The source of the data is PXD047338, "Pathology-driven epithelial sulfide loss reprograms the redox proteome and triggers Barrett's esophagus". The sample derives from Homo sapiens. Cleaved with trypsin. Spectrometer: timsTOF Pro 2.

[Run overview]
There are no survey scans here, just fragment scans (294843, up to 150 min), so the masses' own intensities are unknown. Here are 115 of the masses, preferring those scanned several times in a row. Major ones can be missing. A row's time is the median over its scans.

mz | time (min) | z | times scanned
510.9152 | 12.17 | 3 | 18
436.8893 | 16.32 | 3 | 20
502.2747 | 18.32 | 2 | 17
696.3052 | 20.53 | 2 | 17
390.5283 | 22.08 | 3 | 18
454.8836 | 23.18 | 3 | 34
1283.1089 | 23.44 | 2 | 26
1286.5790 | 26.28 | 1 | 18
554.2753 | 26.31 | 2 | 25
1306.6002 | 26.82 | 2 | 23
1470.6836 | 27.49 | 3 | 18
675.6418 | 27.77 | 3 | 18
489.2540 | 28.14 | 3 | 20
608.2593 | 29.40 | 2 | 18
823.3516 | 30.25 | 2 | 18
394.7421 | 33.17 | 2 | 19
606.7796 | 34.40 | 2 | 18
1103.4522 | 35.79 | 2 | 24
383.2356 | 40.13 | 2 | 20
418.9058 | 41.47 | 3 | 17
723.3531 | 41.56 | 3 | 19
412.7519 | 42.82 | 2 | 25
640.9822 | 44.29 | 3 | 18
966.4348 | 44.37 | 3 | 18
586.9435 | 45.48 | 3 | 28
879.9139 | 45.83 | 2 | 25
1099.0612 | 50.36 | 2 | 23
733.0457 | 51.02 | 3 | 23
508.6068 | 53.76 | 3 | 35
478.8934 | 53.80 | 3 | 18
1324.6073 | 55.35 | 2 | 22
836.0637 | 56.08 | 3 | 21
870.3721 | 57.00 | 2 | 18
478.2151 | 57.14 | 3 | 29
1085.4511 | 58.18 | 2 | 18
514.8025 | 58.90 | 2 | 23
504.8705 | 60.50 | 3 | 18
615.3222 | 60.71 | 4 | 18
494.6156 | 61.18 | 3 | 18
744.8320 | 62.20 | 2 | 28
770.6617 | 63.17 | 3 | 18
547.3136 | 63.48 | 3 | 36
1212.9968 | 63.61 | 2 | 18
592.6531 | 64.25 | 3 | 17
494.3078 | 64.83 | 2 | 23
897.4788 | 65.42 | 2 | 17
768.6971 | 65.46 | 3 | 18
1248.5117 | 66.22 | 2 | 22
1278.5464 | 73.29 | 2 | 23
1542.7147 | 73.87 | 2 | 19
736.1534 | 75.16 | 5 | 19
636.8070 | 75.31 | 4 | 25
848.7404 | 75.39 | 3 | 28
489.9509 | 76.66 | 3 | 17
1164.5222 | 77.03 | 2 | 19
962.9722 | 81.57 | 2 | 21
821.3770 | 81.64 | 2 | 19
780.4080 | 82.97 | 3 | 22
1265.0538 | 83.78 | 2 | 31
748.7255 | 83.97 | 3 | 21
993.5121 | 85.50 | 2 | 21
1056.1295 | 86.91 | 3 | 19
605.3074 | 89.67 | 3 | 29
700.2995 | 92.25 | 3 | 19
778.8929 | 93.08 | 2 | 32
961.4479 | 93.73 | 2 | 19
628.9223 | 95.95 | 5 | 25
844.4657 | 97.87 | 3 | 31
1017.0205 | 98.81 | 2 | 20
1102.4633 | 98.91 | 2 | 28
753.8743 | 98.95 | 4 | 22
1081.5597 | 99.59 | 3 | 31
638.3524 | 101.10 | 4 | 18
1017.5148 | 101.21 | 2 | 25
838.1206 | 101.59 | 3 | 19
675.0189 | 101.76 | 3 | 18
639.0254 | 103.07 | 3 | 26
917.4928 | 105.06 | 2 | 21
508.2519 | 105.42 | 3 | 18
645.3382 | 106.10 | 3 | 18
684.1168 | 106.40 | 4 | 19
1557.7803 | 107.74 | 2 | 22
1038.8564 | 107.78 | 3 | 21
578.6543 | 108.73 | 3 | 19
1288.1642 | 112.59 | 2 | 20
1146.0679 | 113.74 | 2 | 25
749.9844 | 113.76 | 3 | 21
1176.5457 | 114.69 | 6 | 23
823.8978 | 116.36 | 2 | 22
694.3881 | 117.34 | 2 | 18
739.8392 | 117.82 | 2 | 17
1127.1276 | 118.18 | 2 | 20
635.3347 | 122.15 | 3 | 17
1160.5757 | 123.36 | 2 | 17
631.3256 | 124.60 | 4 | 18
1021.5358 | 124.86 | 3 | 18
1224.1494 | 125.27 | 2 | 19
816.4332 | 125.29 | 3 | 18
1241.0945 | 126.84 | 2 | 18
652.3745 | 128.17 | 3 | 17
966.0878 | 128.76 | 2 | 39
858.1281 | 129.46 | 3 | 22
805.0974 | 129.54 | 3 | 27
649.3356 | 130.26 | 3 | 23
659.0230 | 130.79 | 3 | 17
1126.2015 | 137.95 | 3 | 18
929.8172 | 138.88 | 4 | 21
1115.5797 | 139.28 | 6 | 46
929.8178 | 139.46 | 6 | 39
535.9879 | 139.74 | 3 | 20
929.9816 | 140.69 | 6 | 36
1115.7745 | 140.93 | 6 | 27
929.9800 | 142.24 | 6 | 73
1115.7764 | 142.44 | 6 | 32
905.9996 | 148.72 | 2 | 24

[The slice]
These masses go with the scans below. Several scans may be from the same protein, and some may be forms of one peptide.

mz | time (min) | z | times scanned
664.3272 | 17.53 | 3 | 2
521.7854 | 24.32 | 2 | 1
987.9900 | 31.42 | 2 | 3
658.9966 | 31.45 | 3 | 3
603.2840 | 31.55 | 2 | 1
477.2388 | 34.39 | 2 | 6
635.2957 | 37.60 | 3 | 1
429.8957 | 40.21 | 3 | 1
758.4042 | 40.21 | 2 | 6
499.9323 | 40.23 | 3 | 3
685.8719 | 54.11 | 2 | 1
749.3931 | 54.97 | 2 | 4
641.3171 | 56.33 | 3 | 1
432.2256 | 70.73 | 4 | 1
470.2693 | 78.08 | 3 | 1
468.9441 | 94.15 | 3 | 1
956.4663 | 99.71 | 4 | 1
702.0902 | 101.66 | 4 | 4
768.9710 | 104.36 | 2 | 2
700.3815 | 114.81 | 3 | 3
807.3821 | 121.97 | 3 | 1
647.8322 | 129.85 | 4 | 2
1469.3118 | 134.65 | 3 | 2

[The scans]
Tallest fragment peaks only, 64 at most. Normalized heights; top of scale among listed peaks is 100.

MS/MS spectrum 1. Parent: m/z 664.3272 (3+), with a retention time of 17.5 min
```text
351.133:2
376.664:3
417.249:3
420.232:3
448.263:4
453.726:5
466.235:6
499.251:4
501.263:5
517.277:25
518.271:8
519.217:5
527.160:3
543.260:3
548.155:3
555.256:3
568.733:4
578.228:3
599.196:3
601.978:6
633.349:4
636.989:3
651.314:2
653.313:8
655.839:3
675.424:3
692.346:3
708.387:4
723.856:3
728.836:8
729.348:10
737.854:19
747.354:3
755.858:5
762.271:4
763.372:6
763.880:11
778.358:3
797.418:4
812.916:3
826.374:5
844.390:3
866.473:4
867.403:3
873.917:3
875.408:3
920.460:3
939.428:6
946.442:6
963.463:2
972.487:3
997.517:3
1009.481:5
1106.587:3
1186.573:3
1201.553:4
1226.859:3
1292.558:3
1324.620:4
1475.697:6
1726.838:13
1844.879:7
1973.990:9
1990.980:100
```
Rank 1: HQTVPQNTGGKNPDPW[Oxidation]AK (confidence 0.35)
Annotation: {"420.232": "y(3)+ +W[Oxidation]AK", "517.277": "y(4)+ +P", "729.348": "y(6)+ +PD", "1186.573": "y(11)+", "763.372": "y(14)++ +PQN", "812.916": "y(15)++ +V", "466.235": "b(4)+", "453.726": "b(8)++", "963.463": "b(9)+ +G", "737.854": "b(14)++", "1844.879": "b(17)+ +PW[Oxidation]A", "826.374": "y(7)-NH3+", "946.442": "b(9)-NH3+", "728.836": "b(14)-H2O++", "1990.980": "precursor+"}

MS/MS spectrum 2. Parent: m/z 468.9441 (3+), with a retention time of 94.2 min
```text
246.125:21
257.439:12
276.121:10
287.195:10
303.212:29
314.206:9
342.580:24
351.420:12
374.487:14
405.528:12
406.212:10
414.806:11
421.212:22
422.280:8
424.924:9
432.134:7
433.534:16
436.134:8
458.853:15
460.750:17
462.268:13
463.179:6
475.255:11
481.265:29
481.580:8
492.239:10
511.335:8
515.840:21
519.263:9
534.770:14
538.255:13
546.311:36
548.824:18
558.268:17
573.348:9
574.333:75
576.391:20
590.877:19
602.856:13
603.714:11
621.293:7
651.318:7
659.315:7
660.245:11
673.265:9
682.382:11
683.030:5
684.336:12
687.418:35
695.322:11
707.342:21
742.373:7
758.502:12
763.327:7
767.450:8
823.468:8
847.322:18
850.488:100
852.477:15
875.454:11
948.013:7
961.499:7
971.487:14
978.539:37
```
Rank 1: SLLLQYLVGDKR (confidence 0.99)
Annotation: {"303.212": "y(2)+ +KR", "475.255": "y(4)+ +GD", "574.333": "y(5)+ +V", "687.418": "y(6)+ +L", "850.488": "y(7)+ +Y", "978.539": "y(8)+ +Q", "546.311": "y(9)++ +L", "602.856": "y(10)++ +L", "314.206": "b(3)+ +SLL", "961.499": "y(8)-NH3+", "481.265": "y(8)-NH3++"}

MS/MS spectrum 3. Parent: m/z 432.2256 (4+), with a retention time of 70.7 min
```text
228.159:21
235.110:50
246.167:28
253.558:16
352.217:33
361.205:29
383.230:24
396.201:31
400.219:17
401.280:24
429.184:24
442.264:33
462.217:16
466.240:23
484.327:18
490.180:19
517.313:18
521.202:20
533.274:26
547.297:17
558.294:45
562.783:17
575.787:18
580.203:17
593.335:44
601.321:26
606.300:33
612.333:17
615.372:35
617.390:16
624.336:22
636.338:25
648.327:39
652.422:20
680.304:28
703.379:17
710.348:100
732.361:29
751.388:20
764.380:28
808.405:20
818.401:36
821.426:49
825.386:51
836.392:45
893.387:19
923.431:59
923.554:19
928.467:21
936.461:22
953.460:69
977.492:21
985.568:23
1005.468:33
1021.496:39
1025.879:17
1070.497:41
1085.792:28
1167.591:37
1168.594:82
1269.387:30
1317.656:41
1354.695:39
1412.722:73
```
Rank 1: VVDPFSKKDWYDVK (confidence 0.99)
Annotation: {"361.205": "y(3)+ +DVK", "710.348": "y(5)+ +WY", "825.386": "y(6)+ +D", "953.460": "y(7)+ +K", "1168.594": "y(9)+ +SK", "1412.722": "y(11)+ +PF", "764.380": "y(12)++ +D", "558.294": "b(5)+", "936.461": "y(7)-NH3+", "575.787": "y(9)-H2O++", "442.264": "b(8)-H2O++", "580.203": "DWYD internal", "703.379": "PFSKKD internal"}

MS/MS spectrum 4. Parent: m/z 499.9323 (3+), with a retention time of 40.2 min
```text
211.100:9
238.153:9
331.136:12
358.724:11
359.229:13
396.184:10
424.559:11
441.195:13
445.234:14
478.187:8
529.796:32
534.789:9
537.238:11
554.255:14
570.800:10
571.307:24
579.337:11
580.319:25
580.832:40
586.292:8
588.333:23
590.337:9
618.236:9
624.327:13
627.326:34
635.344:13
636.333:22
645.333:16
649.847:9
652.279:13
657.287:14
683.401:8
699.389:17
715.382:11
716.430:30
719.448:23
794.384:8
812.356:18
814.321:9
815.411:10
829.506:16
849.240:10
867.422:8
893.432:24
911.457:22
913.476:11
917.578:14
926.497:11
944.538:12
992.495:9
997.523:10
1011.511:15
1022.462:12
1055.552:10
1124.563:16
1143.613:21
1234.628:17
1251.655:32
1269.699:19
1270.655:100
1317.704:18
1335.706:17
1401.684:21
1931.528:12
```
Rank 1: EVQT[Dehydrated]NDLKEVVNK (confidence 0.50); E[Dehydrated]VQTNDLKEVVNK (confidence 0.30)
These differ only in where the modification sits.
Annotation, assuming the first: {"588.333": "y(5)+", "716.430": "y(6)+ +K", "358.724": "y(6)++", "829.506": "y(7)+ +L", "944.538": "y(8)+ +D", "529.796": "y(9)++ +N", "571.307": "y(10)++ +T[Dehydrated]", "635.344": "y(11)++ +Q", "554.255": "b(5)+", "1251.655": "y(11)-H2O+", "537.238": "b(5)-NH3+", "893.432": "b(8)-NH3+", "1022.462": "b(9)-NH3+"}

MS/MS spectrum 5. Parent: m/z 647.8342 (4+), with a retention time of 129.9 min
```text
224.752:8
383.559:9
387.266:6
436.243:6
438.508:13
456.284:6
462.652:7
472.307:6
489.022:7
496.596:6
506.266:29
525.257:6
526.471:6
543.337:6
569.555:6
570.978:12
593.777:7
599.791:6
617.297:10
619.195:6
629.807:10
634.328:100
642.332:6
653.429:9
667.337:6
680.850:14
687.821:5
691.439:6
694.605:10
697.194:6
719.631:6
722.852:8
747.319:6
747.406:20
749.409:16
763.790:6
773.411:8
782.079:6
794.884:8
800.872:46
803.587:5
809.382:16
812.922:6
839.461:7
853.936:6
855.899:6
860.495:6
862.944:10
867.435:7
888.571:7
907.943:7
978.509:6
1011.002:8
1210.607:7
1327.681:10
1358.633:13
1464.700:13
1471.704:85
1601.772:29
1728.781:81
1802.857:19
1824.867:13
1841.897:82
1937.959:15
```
Rank 1: SEEDRNRDLATALEQLLQAYPR (confidence 0.90)
Annotation: {"506.266": "y(4)+", "634.328": "y(5)+ +Q", "747.406": "y(6)+ +L", "860.495": "y(7)+ +L", "593.777": "b(10)++", "1358.633": "b(12)+ +TA", "1471.704": "b(13)+ +L", "800.872": "b(14)++ +E", "1728.781": "b(15)+ +Q", "1841.897": "b(16)+ +L", "617.297": "y(5)-NH3+", "855.899": "b(15)-H2O++", "1824.867": "b(16)-NH3+", "1937.959": "b(17)-NH3+"}

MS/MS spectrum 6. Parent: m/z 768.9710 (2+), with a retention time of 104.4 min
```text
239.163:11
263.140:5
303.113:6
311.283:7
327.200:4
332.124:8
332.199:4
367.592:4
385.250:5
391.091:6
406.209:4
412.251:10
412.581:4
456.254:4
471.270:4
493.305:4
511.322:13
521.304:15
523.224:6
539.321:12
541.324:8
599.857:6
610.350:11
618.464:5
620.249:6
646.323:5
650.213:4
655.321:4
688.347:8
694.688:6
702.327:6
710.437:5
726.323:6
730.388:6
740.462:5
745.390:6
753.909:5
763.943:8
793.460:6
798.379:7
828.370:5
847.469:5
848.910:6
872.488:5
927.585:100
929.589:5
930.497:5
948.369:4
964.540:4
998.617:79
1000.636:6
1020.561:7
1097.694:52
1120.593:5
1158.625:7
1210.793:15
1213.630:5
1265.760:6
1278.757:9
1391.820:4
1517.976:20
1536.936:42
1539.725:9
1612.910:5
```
Rank 1: GPATLVAPASVITIVK (confidence 0.90)
Annotation: {"927.585": "y(9)+", "998.617": "y(10)+ +A", "1097.694": "y(11)+ +V", "1210.793": "y(12)+ +L", "740.462": "y(15)++ +PAT", "539.321": "b(6)+", "610.350": "b(7)+ +A", "964.540": "b(11)+", "521.304": "b(6)-H2O+", "847.469": "b(10)-H2O+", "511.322": "a(6)+", "1536.936": "precursor+"}

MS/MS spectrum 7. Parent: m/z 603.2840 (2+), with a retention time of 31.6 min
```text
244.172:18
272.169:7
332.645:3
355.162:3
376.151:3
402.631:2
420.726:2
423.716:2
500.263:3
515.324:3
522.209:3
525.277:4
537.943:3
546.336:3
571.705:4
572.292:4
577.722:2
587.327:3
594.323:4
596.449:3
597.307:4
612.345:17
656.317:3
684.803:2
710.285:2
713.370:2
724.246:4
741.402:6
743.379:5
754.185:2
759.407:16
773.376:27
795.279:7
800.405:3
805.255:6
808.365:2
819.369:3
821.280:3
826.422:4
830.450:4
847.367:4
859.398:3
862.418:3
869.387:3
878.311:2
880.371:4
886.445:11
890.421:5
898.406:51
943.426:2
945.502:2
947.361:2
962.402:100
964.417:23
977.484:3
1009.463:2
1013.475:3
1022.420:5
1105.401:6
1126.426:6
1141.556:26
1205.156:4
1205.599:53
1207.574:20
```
Rank 1: [Gln->pyro-Glu]-QTSM[Oxidation]FPRDPK (confidence 0.90)
Annotation: {"612.345": "y(5)+", "759.407": "y(6)+ +F", "847.367": "b(7)+", "962.402": "b(8)+ +D", "741.402": "y(6)-H2O+", "898.406": "b(8)-CH4SO+"}

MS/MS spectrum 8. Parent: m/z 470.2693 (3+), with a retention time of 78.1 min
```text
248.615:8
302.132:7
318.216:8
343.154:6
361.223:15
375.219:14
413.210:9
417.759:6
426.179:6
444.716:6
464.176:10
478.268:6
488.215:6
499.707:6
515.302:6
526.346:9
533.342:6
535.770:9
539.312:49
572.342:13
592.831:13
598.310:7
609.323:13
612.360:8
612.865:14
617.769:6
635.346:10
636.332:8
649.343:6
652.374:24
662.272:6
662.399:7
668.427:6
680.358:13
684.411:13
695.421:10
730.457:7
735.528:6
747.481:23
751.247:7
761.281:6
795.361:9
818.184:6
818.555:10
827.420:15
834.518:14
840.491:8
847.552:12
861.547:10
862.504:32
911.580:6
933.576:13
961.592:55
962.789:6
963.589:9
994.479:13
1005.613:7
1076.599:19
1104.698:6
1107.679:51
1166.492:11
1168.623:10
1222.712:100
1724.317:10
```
Rank 1: no confident match

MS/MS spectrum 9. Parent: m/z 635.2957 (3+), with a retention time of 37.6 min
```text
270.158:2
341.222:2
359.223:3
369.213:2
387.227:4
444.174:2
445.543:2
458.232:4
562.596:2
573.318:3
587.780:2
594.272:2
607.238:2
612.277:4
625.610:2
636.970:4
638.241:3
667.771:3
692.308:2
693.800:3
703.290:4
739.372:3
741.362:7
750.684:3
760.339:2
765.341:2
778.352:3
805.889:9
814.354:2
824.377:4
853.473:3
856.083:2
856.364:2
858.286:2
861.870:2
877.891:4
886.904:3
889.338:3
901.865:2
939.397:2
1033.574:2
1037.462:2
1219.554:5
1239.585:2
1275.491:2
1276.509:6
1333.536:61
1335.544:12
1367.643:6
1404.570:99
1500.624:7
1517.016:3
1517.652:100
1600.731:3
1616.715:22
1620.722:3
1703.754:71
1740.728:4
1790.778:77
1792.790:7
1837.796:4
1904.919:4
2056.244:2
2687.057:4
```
Rank 1: none found

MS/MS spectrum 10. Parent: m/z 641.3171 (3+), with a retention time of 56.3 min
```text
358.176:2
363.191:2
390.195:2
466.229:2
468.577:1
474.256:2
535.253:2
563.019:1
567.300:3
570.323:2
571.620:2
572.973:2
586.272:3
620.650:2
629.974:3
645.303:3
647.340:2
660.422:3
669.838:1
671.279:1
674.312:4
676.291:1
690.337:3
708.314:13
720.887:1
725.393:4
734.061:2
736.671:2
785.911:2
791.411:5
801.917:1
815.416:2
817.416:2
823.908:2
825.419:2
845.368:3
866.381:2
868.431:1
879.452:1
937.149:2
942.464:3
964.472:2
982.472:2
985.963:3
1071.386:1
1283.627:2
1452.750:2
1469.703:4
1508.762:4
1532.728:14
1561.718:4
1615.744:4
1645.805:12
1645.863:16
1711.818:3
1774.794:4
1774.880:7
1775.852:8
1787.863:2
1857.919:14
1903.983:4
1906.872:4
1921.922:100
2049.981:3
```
Rank 1: FELGKLM[Oxidation]ELHGEGSSSGK (confidence 0.90)
Annotation: {"708.314": "y(8)+", "845.368": "y(9)+ +H", "674.312": "y(13)++", "1532.728": "y(15)+ +GK", "1645.805": "y(16)+ +L", "1774.880": "y(17)+ +E", "390.195": "b(3)+ +FEL", "964.472": "b(8)+", "1775.852": "b(17)+", "535.253": "y(11)-H2O++", "817.416": "b(7)-H2O+", "1711.818": "b(17)-CH4SO+", "1921.922": "precursor+"}

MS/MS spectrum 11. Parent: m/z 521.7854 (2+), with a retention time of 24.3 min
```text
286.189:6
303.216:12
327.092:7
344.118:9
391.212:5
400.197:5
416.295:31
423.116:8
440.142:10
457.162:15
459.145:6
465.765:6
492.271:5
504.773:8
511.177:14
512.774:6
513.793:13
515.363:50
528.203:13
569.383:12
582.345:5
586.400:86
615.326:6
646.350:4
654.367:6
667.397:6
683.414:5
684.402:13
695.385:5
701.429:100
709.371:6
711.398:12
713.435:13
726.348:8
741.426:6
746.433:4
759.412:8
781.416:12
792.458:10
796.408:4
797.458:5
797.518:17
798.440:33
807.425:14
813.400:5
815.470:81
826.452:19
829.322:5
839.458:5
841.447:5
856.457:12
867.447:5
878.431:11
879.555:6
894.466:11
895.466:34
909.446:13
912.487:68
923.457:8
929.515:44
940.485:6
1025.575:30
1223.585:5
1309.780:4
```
Rank 1: [Acetyl]-ANNDAVLKR (confidence 0.99)
Annotation: {"303.216": "y(2)+ +KR", "416.295": "y(3)+ +L", "515.363": "y(4)+ +V", "586.400": "y(5)+ +A", "701.429": "y(6)+ +D", "815.470": "y(7)+ +N", "929.515": "y(8)+ +N", "457.162": "b(4)+", "528.203": "b(5)+ +A", "286.189": "y(2)-NH3+", "569.383": "y(5)-NH3+", "683.414": "y(6)-H2O+", "684.402": "y(6)-NH3+", "797.458": "y(7)-H2O+", "798.440": "y(7)-NH3+", "912.487": "y(8)-NH3+", "440.142": "b(4)-NH3+", "511.177": "b(5)-NH3+", "512.774": "precursor-H2O++", "344.118": "NND internal"}

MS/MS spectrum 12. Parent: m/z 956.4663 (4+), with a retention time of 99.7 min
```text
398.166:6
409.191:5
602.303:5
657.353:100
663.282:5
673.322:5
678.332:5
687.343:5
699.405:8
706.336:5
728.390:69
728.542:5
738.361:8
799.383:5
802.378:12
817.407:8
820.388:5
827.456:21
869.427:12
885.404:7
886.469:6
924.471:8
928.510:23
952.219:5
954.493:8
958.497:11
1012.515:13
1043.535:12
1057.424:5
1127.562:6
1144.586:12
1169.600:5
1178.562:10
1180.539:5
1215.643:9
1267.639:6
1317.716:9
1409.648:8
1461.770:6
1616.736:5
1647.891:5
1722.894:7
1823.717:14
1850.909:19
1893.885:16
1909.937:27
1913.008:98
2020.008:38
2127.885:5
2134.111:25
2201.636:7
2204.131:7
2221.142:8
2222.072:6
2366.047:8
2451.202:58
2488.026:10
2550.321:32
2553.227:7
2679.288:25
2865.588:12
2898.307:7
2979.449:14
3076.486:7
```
Rank 1: GQQLVM[Oxidation]M[Oxidation]PNKHNVEVLGILSDDVETDTVAPGENLK (confidence 0.90)
Annotation: {"657.353": "y(6)+", "728.390": "y(7)+ +A", "827.456": "y(8)+ +V", "928.510": "y(9)+ +T", "1043.535": "y(10)+ +D", "1144.586": "y(11)+ +T", "958.497": "y(18)++", "673.322": "b(6)+", "869.427": "b(15)++", "1850.909": "b(16)+ +L", "954.493": "b(17)++ +G", "2134.111": "b(19)+ +IL", "2221.142": "b(20)+ +S", "2451.202": "b(22)+ +DD", "2679.288": "b(24)+ +VE", "1127.562": "y(11)-NH3+", "678.332": "y(13)-NH3++", "2204.131": "b(20)-NH3+", "2979.449": "b(27)-NH3+", "952.219": "precursor-NH3++++", "398.166": "PGEN internal"}

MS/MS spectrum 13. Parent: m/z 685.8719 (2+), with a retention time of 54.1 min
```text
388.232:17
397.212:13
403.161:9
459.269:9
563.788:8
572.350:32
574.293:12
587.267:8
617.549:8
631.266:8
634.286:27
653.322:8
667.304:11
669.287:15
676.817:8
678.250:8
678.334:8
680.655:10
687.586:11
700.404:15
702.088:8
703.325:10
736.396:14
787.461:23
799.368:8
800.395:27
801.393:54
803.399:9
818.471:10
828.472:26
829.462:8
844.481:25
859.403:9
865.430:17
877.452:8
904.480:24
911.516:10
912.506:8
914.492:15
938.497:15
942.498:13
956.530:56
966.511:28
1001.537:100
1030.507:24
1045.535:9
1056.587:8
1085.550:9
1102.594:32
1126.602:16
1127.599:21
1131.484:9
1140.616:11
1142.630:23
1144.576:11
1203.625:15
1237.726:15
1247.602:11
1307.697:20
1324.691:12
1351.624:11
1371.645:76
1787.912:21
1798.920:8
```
Rank 1: EVSVQQQIAAAAR (confidence 0.99)
Annotation: {"388.232": "y(4)+", "459.269": "y(5)+ +A", "572.350": "y(6)+ +I", "828.472": "y(8)+ +QQ", "956.530": "y(9)+ +Q", "1142.630": "y(11)+ +SV", "397.212": "b(4)-H2O+", "653.322": "b(6)-H2O+"}

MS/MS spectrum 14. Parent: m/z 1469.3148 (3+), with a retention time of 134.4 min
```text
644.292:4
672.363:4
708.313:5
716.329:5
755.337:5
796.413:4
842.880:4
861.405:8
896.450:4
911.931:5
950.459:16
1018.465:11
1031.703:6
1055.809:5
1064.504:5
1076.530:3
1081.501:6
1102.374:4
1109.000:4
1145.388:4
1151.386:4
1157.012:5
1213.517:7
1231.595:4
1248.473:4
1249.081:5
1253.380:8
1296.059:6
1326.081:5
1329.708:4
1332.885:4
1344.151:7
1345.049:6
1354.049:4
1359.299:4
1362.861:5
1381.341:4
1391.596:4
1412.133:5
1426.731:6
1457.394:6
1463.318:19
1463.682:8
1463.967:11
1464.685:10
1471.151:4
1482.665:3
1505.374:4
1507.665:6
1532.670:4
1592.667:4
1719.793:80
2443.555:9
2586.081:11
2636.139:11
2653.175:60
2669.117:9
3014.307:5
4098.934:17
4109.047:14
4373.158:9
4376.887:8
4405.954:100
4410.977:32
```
Rank 1: GFYPSDIAVEWESSGQPENNYNTTPPM[Oxidation]LDSDGSFFLYSK (confidence 0.60)
Annotation: {"1719.793": "y(15)+", "1018.465": "y(18)++ +NTT", "1157.012": "y(20)++ +NY", "2653.175": "y(23)+ +PEN", "950.459": "b(9)+", "2586.081": "b(23)+", "1507.665": "y(13)-H2O+", "2636.139": "y(23)-NH3+", "2669.117": "b(24)-H2O+", "1463.318": "precursor-H2O+++"}

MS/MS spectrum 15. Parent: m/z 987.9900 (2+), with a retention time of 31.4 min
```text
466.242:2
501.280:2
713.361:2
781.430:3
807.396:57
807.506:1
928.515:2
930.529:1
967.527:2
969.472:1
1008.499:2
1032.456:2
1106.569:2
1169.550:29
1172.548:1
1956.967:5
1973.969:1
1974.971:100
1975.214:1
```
Rank 1: HQTVPQNTGGKNPDPWAK (confidence 0.60)
Annotation: {"501.280": "y(4)+", "713.361": "y(6)+ +PD", "466.242": "b(4)+", "1974.971": "precursor+"}

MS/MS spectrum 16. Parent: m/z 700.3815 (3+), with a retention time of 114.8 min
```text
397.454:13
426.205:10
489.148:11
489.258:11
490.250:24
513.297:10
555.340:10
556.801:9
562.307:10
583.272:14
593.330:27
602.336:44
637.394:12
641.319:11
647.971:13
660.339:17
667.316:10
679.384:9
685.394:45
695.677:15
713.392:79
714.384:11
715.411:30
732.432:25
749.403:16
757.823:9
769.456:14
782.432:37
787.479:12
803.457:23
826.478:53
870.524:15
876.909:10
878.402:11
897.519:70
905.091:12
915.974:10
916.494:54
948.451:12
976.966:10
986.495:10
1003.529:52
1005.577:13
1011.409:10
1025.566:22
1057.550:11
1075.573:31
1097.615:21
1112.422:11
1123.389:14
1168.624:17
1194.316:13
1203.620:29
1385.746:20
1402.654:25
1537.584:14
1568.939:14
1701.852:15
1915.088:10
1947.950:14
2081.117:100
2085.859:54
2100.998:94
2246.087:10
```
Rank 1: GRVSIAELAQASNSLIAWGR (confidence 0.90)
Annotation: {"489.258": "y(4)+", "602.336": "y(5)+ +I", "715.411": "y(6)+ +L", "916.494": "y(8)+ +NS", "1003.529": "y(9)+ +S", "713.392": "b(7)+", "826.478": "b(8)+ +L", "897.519": "b(9)+ +A", "1025.566": "b(10)+ +Q", "513.297": "b(10)++", "749.403": "b(15)++", "986.495": "y(9)-NH3+", "1057.550": "y(10)-NH3+", "685.394": "a(7)+"}

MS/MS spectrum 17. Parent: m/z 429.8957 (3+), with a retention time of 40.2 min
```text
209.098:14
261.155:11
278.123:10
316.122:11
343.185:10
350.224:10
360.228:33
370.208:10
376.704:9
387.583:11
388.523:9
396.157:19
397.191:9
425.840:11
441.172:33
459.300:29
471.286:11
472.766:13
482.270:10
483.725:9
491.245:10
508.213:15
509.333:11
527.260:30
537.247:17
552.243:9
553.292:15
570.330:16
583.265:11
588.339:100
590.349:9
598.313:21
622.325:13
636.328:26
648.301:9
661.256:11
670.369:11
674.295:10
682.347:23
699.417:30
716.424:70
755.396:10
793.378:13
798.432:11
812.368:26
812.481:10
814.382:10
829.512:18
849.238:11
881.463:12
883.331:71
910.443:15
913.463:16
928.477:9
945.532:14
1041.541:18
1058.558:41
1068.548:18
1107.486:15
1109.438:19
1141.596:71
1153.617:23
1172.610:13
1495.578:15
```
Rank 1: QTNDLKEVVNK (confidence 0.90)
Annotation: {"261.155": "y(2)+ +NK", "360.228": "y(3)+ +V", "459.300": "y(4)+ +V", "588.339": "y(5)+ +E", "716.424": "y(6)+ +K", "829.512": "y(7)+ +L", "472.766": "y(8)++ +D", "928.477": "b(8)+", "1141.596": "b(10)+ +VN", "570.330": "y(5)-H2O+", "699.417": "y(6)-NH3+", "812.481": "y(7)-NH3+", "1041.541": "y(9)-NH3+", "441.172": "b(4)-H2O+", "682.347": "b(6)-H2O+", "812.368": "b(7)-NH3+"}

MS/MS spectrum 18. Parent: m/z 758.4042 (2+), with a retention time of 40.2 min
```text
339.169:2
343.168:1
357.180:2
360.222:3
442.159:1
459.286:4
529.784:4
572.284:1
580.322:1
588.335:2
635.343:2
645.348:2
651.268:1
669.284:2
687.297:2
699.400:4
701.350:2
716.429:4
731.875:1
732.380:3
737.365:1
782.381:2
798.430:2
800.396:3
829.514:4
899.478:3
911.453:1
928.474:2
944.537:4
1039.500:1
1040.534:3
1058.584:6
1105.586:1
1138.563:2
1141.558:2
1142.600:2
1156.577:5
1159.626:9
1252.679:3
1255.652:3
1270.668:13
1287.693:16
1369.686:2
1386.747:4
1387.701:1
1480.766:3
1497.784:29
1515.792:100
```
Relative to scan 17, the neutral mass is about 228.13 Da heavier. Recurring here: that scan's y(3)+, y(5)+, y(6)+ and y(7)+.
Rank 1: EVQTNDLKEVVNK (confidence 0.99)
Annotation: {"360.222": "y(3)+ +VNK", "459.286": "y(4)+ +V", "588.335": "y(5)+ +E", "716.429": "y(6)+ +K", "829.514": "y(7)+ +L", "944.537": "y(8)+ +D", "1058.584": "y(9)+ +N", "1159.626": "y(10)+ +T", "580.322": "y(10)++", "1287.693": "y(11)+ +Q", "1386.747": "y(12)+ +V", "357.180": "b(3)+ +EVQ", "687.297": "b(6)+ +TND", "928.474": "b(8)+ +LK", "1156.577": "b(10)+ +EV", "1255.652": "b(11)+ +V", "1369.686": "b(12)+ +N", "699.400": "y(6)-NH3+", "1142.600": "y(10)-NH3+", "1270.668": "y(11)-NH3+", "635.343": "y(11)-H2O++", "339.169": "b(3)-H2O+", "669.284": "b(6)-H2O+", "782.381": "b(7)-H2O+", "911.453": "b(8)-NH3+", "1039.500": "b(9)-H2O+", "1138.563": "b(10)-H2O+", "1515.792": "precursor+"}

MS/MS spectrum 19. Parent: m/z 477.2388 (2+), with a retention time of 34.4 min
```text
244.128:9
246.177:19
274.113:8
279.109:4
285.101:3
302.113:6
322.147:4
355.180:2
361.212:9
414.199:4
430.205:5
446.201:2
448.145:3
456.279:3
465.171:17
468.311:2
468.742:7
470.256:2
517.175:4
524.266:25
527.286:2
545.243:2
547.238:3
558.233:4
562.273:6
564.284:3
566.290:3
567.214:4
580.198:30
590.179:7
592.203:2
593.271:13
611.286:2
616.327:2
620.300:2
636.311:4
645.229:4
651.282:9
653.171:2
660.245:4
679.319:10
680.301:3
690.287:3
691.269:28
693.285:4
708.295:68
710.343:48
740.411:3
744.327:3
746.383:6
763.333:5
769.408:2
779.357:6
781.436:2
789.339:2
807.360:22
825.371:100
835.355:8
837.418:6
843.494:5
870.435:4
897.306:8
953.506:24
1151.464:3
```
Against scan 3, this peptide measures about 772.41 Da lighter. The peaks in common include scan 3's y(3)+, y(5)+ and y(6)+.
Rank 1: KDWYDVK (confidence 0.99)
Annotation: {"246.177": "y(2)+ +VK", "361.212": "y(3)+ +D", "524.266": "y(4)+ +Y", "710.343": "y(5)+ +W", "825.371": "y(6)+ +D", "244.128": "b(2)+ +KD", "430.205": "b(3)+ +W", "593.271": "b(4)+ +Y", "708.295": "b(5)+ +D", "807.360": "b(6)+ +V", "690.287": "b(5)-H2O+", "691.269": "b(5)-NH3+", "789.339": "b(6)-H2O+", "680.301": "a(5)+", "302.113": "DW internal", "465.171": "DWY internal", "580.198": "DWYD internal"}

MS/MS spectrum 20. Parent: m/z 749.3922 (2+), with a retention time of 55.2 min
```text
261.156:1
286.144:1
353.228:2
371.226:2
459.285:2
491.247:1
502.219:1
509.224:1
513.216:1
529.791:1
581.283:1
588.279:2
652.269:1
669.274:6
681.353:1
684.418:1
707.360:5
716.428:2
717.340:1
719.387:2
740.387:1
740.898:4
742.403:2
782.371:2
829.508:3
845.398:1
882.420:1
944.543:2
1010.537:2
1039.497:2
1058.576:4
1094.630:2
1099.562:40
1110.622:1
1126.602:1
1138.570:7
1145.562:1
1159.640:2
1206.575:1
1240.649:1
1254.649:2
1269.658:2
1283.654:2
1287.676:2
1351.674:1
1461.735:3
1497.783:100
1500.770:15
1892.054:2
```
Compared with scan 18, the neutral mass is about 18.02 Da lighter. The peaks in common include that scan's y(4)+, y(6)+, y(7)+, y(8)+, y(9)+, y(10)+ and y(11)+. Shifted by that mass: that scan's b(6)+ to 669.274, b(10)+ to 1138.570, b(12)+ to 1351.674.
Rank 1: [Glu->pyro-Glu]-EVQTNDLKEVVNK (confidence 0.70)
Annotation: {"261.156": "y(2)+ +NK", "459.285": "y(4)+ +VV", "716.428": "y(6)+ +KE", "829.508": "y(7)+ +L", "944.543": "y(8)+ +D", "1058.576": "y(9)+ +N", "529.791": "y(9)++", "1159.640": "y(10)+ +T", "1287.676": "y(11)+ +Q", "669.274": "b(6)+", "782.371": "b(7)+ +L", "1039.497": "b(9)+ +KE", "1138.570": "b(10)+ +V", "1351.674": "b(12)+ +VN", "1269.658": "y(11)-H2O+", "652.269": "b(6)-NH3+", "740.387": "precursor-H2O++", "740.898": "precursor-NH3++", "1497.783": "precursor+"}

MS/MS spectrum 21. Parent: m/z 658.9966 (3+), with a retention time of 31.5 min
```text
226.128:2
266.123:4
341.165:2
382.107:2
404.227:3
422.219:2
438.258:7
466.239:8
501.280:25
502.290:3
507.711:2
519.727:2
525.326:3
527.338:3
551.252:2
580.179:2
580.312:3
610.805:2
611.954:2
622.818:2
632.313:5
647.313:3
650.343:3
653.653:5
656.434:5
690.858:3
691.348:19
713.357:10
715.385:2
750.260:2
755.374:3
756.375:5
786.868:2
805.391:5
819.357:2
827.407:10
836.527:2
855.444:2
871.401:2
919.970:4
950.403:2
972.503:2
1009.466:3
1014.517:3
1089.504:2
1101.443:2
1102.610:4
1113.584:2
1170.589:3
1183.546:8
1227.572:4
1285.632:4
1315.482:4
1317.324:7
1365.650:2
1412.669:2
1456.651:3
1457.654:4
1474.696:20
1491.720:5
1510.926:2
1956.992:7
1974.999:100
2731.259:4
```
Rank 1: HQTVPQNTGGKNPDPWAK (confidence 0.99)
Annotation: {"404.227": "y(3)+ +WAK", "501.280": "y(4)+ +P", "713.357": "y(6)+ +PD", "827.407": "y(7)+ +N", "1170.589": "y(11)+", "755.374": "y(14)++ +PQN", "266.123": "b(2)+ +HQ", "466.239": "b(4)+ +TV", "691.348": "b(6)+ +PQ", "805.391": "b(7)+ +N", "1474.696": "b(14)+", "1491.720": "y(14)-H2O+", "1457.654": "b(14)-NH3+"}

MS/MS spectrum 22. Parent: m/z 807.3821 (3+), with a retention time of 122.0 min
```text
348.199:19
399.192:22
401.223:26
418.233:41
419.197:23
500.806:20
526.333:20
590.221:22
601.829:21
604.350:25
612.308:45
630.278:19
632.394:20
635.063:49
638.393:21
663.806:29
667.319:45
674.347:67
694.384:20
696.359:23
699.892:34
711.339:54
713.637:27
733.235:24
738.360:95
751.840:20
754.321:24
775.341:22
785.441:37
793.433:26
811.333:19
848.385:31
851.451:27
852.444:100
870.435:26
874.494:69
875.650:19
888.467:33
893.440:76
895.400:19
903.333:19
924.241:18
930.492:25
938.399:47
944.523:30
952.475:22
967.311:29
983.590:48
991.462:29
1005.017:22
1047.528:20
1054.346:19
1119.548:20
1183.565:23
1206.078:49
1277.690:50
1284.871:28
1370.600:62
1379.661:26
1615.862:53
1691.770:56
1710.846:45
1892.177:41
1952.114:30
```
Rank 1: [Gln->pyro-Glu]-QFAAQTVGNTYGNFSLATM[Oxidation]FPR (confidence 0.60)
Annotation: {"667.319": "y(5)+", "738.360": "y(6)+ +A", "851.451": "y(7)+ +L", "1691.770": "y(15)+", "630.278": "b(6)+", "751.840": "y(13)-H2O++", "711.339": "b(7)-H2O+"}

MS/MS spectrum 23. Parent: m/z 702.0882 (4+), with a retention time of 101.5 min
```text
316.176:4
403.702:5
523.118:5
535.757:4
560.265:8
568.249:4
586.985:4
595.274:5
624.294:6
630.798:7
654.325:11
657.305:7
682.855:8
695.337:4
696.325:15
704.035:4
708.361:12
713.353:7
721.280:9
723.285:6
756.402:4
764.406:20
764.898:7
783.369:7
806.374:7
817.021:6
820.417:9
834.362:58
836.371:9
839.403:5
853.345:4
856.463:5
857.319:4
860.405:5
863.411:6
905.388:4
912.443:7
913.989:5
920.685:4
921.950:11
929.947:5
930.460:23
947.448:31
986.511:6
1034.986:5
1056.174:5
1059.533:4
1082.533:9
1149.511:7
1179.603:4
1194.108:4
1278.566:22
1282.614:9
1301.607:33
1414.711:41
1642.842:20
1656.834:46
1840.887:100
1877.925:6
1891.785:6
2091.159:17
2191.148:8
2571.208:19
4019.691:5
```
Rank 1: SM[Oxidation]GGKEDLIW[Oxidation]ELLNQAQEHFGKDK (confidence 0.40)
Annotation: {"1059.533": "y(9)+", "1301.607": "y(11)+ +NQ", "1414.711": "y(12)+ +L", "764.406": "y(13)++ +L", "1656.834": "y(14)+ +E", "929.947": "y(15)++ +W[Oxidation]", "986.511": "y(16)++ +I", "721.280": "b(7)+", "834.362": "b(8)+ +L", "947.448": "b(9)+ +I", "1149.511": "b(10)+ +W[Oxidation]", "1278.566": "b(11)+ +E", "696.325": "b(12)++ +L", "820.417": "y(14)-NH3++", "1840.887": "y(15)-H2O+", "806.374": "a(8)+"}

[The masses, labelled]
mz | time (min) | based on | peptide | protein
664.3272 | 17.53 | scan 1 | HQTVPQNTGGKNPDPW[Oxidation]AK (only a guess) | TF, if the peptide is right
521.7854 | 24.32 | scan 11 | [Acetyl]-ANNDAVLKR | AIMP1
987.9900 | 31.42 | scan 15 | HQTVPQNTGGKNPDPWAK (uncertain) | TF, if the peptide is right
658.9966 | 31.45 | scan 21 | HQTVPQNTGGKNPDPWAK | TF
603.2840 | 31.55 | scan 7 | [Gln->pyro-Glu]-QTSM[Oxidation]FPRDPK | DARS1
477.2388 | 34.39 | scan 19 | KDWYDVK | RPS3A
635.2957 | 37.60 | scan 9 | not assigned | -
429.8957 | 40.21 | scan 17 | QTNDLKEVVNK | RPS3A
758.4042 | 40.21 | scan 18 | EVQTNDLKEVVNK | RPS3A
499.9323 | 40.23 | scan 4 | EVQT[Dehydrated]NDLKEVVNK (uncertain) | RPS3A, if the peptide is right
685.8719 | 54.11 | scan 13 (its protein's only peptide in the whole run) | EVSVQQQIAAAAR | CCDC120 (rests on one peptide)
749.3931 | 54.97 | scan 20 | [Glu->pyro-Glu]-EVQTNDLKEVVNK (uncertain) | RPS3A, if the peptide is right
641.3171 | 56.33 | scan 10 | FELGKLM[Oxidation]ELHGEGSSSGK | RPS3A
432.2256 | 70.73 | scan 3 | VVDPFSKKDWYDVK | RPS3A
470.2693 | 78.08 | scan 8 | not assigned | -
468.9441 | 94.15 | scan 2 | SLLLQYLVGDKR | TIMM22
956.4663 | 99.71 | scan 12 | GQQLVM[Oxidation]M[Oxidation]PNKHNVEVLGILSDDVETDTVAPGENLK | GSPT1
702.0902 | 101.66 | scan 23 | SM[Oxidation]GGKEDLIW[Oxidation]ELLNQAQEHFGKDK (only a guess) | TF, if the peptide is right
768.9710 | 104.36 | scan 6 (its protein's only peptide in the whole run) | GPATLVAPASVITIVK | MAFF (rests on one peptide)
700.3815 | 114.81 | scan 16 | GRVSIAELAQASNSLIAWGR | DDRGK1
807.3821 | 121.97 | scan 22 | [Gln->pyro-Glu]-QFAAQTVGNTYGNFSLATM[Oxidation]FPR (uncertain) | UBXN4, if the peptide is right
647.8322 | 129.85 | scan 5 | SEEDRNRDLATALEQLLQAYPR | BID
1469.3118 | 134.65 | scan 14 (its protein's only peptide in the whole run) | GFYPSDIAVEWESSGQPENNYNTTPPM[Oxidation]LDSDGSFFLYSK (uncertain) | IGHG3, if the peptide is right (rests on one peptide)

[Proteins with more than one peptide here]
- Scans 3, 10, 17, 18 and 19: 5 peptides of Small ribosomal subunit protein eS1 (RPS3A, P61247). These scans cover residues 21-34, 175-187 and 223-240 of its 264 residues. Scans 4 and 20 may belong here too.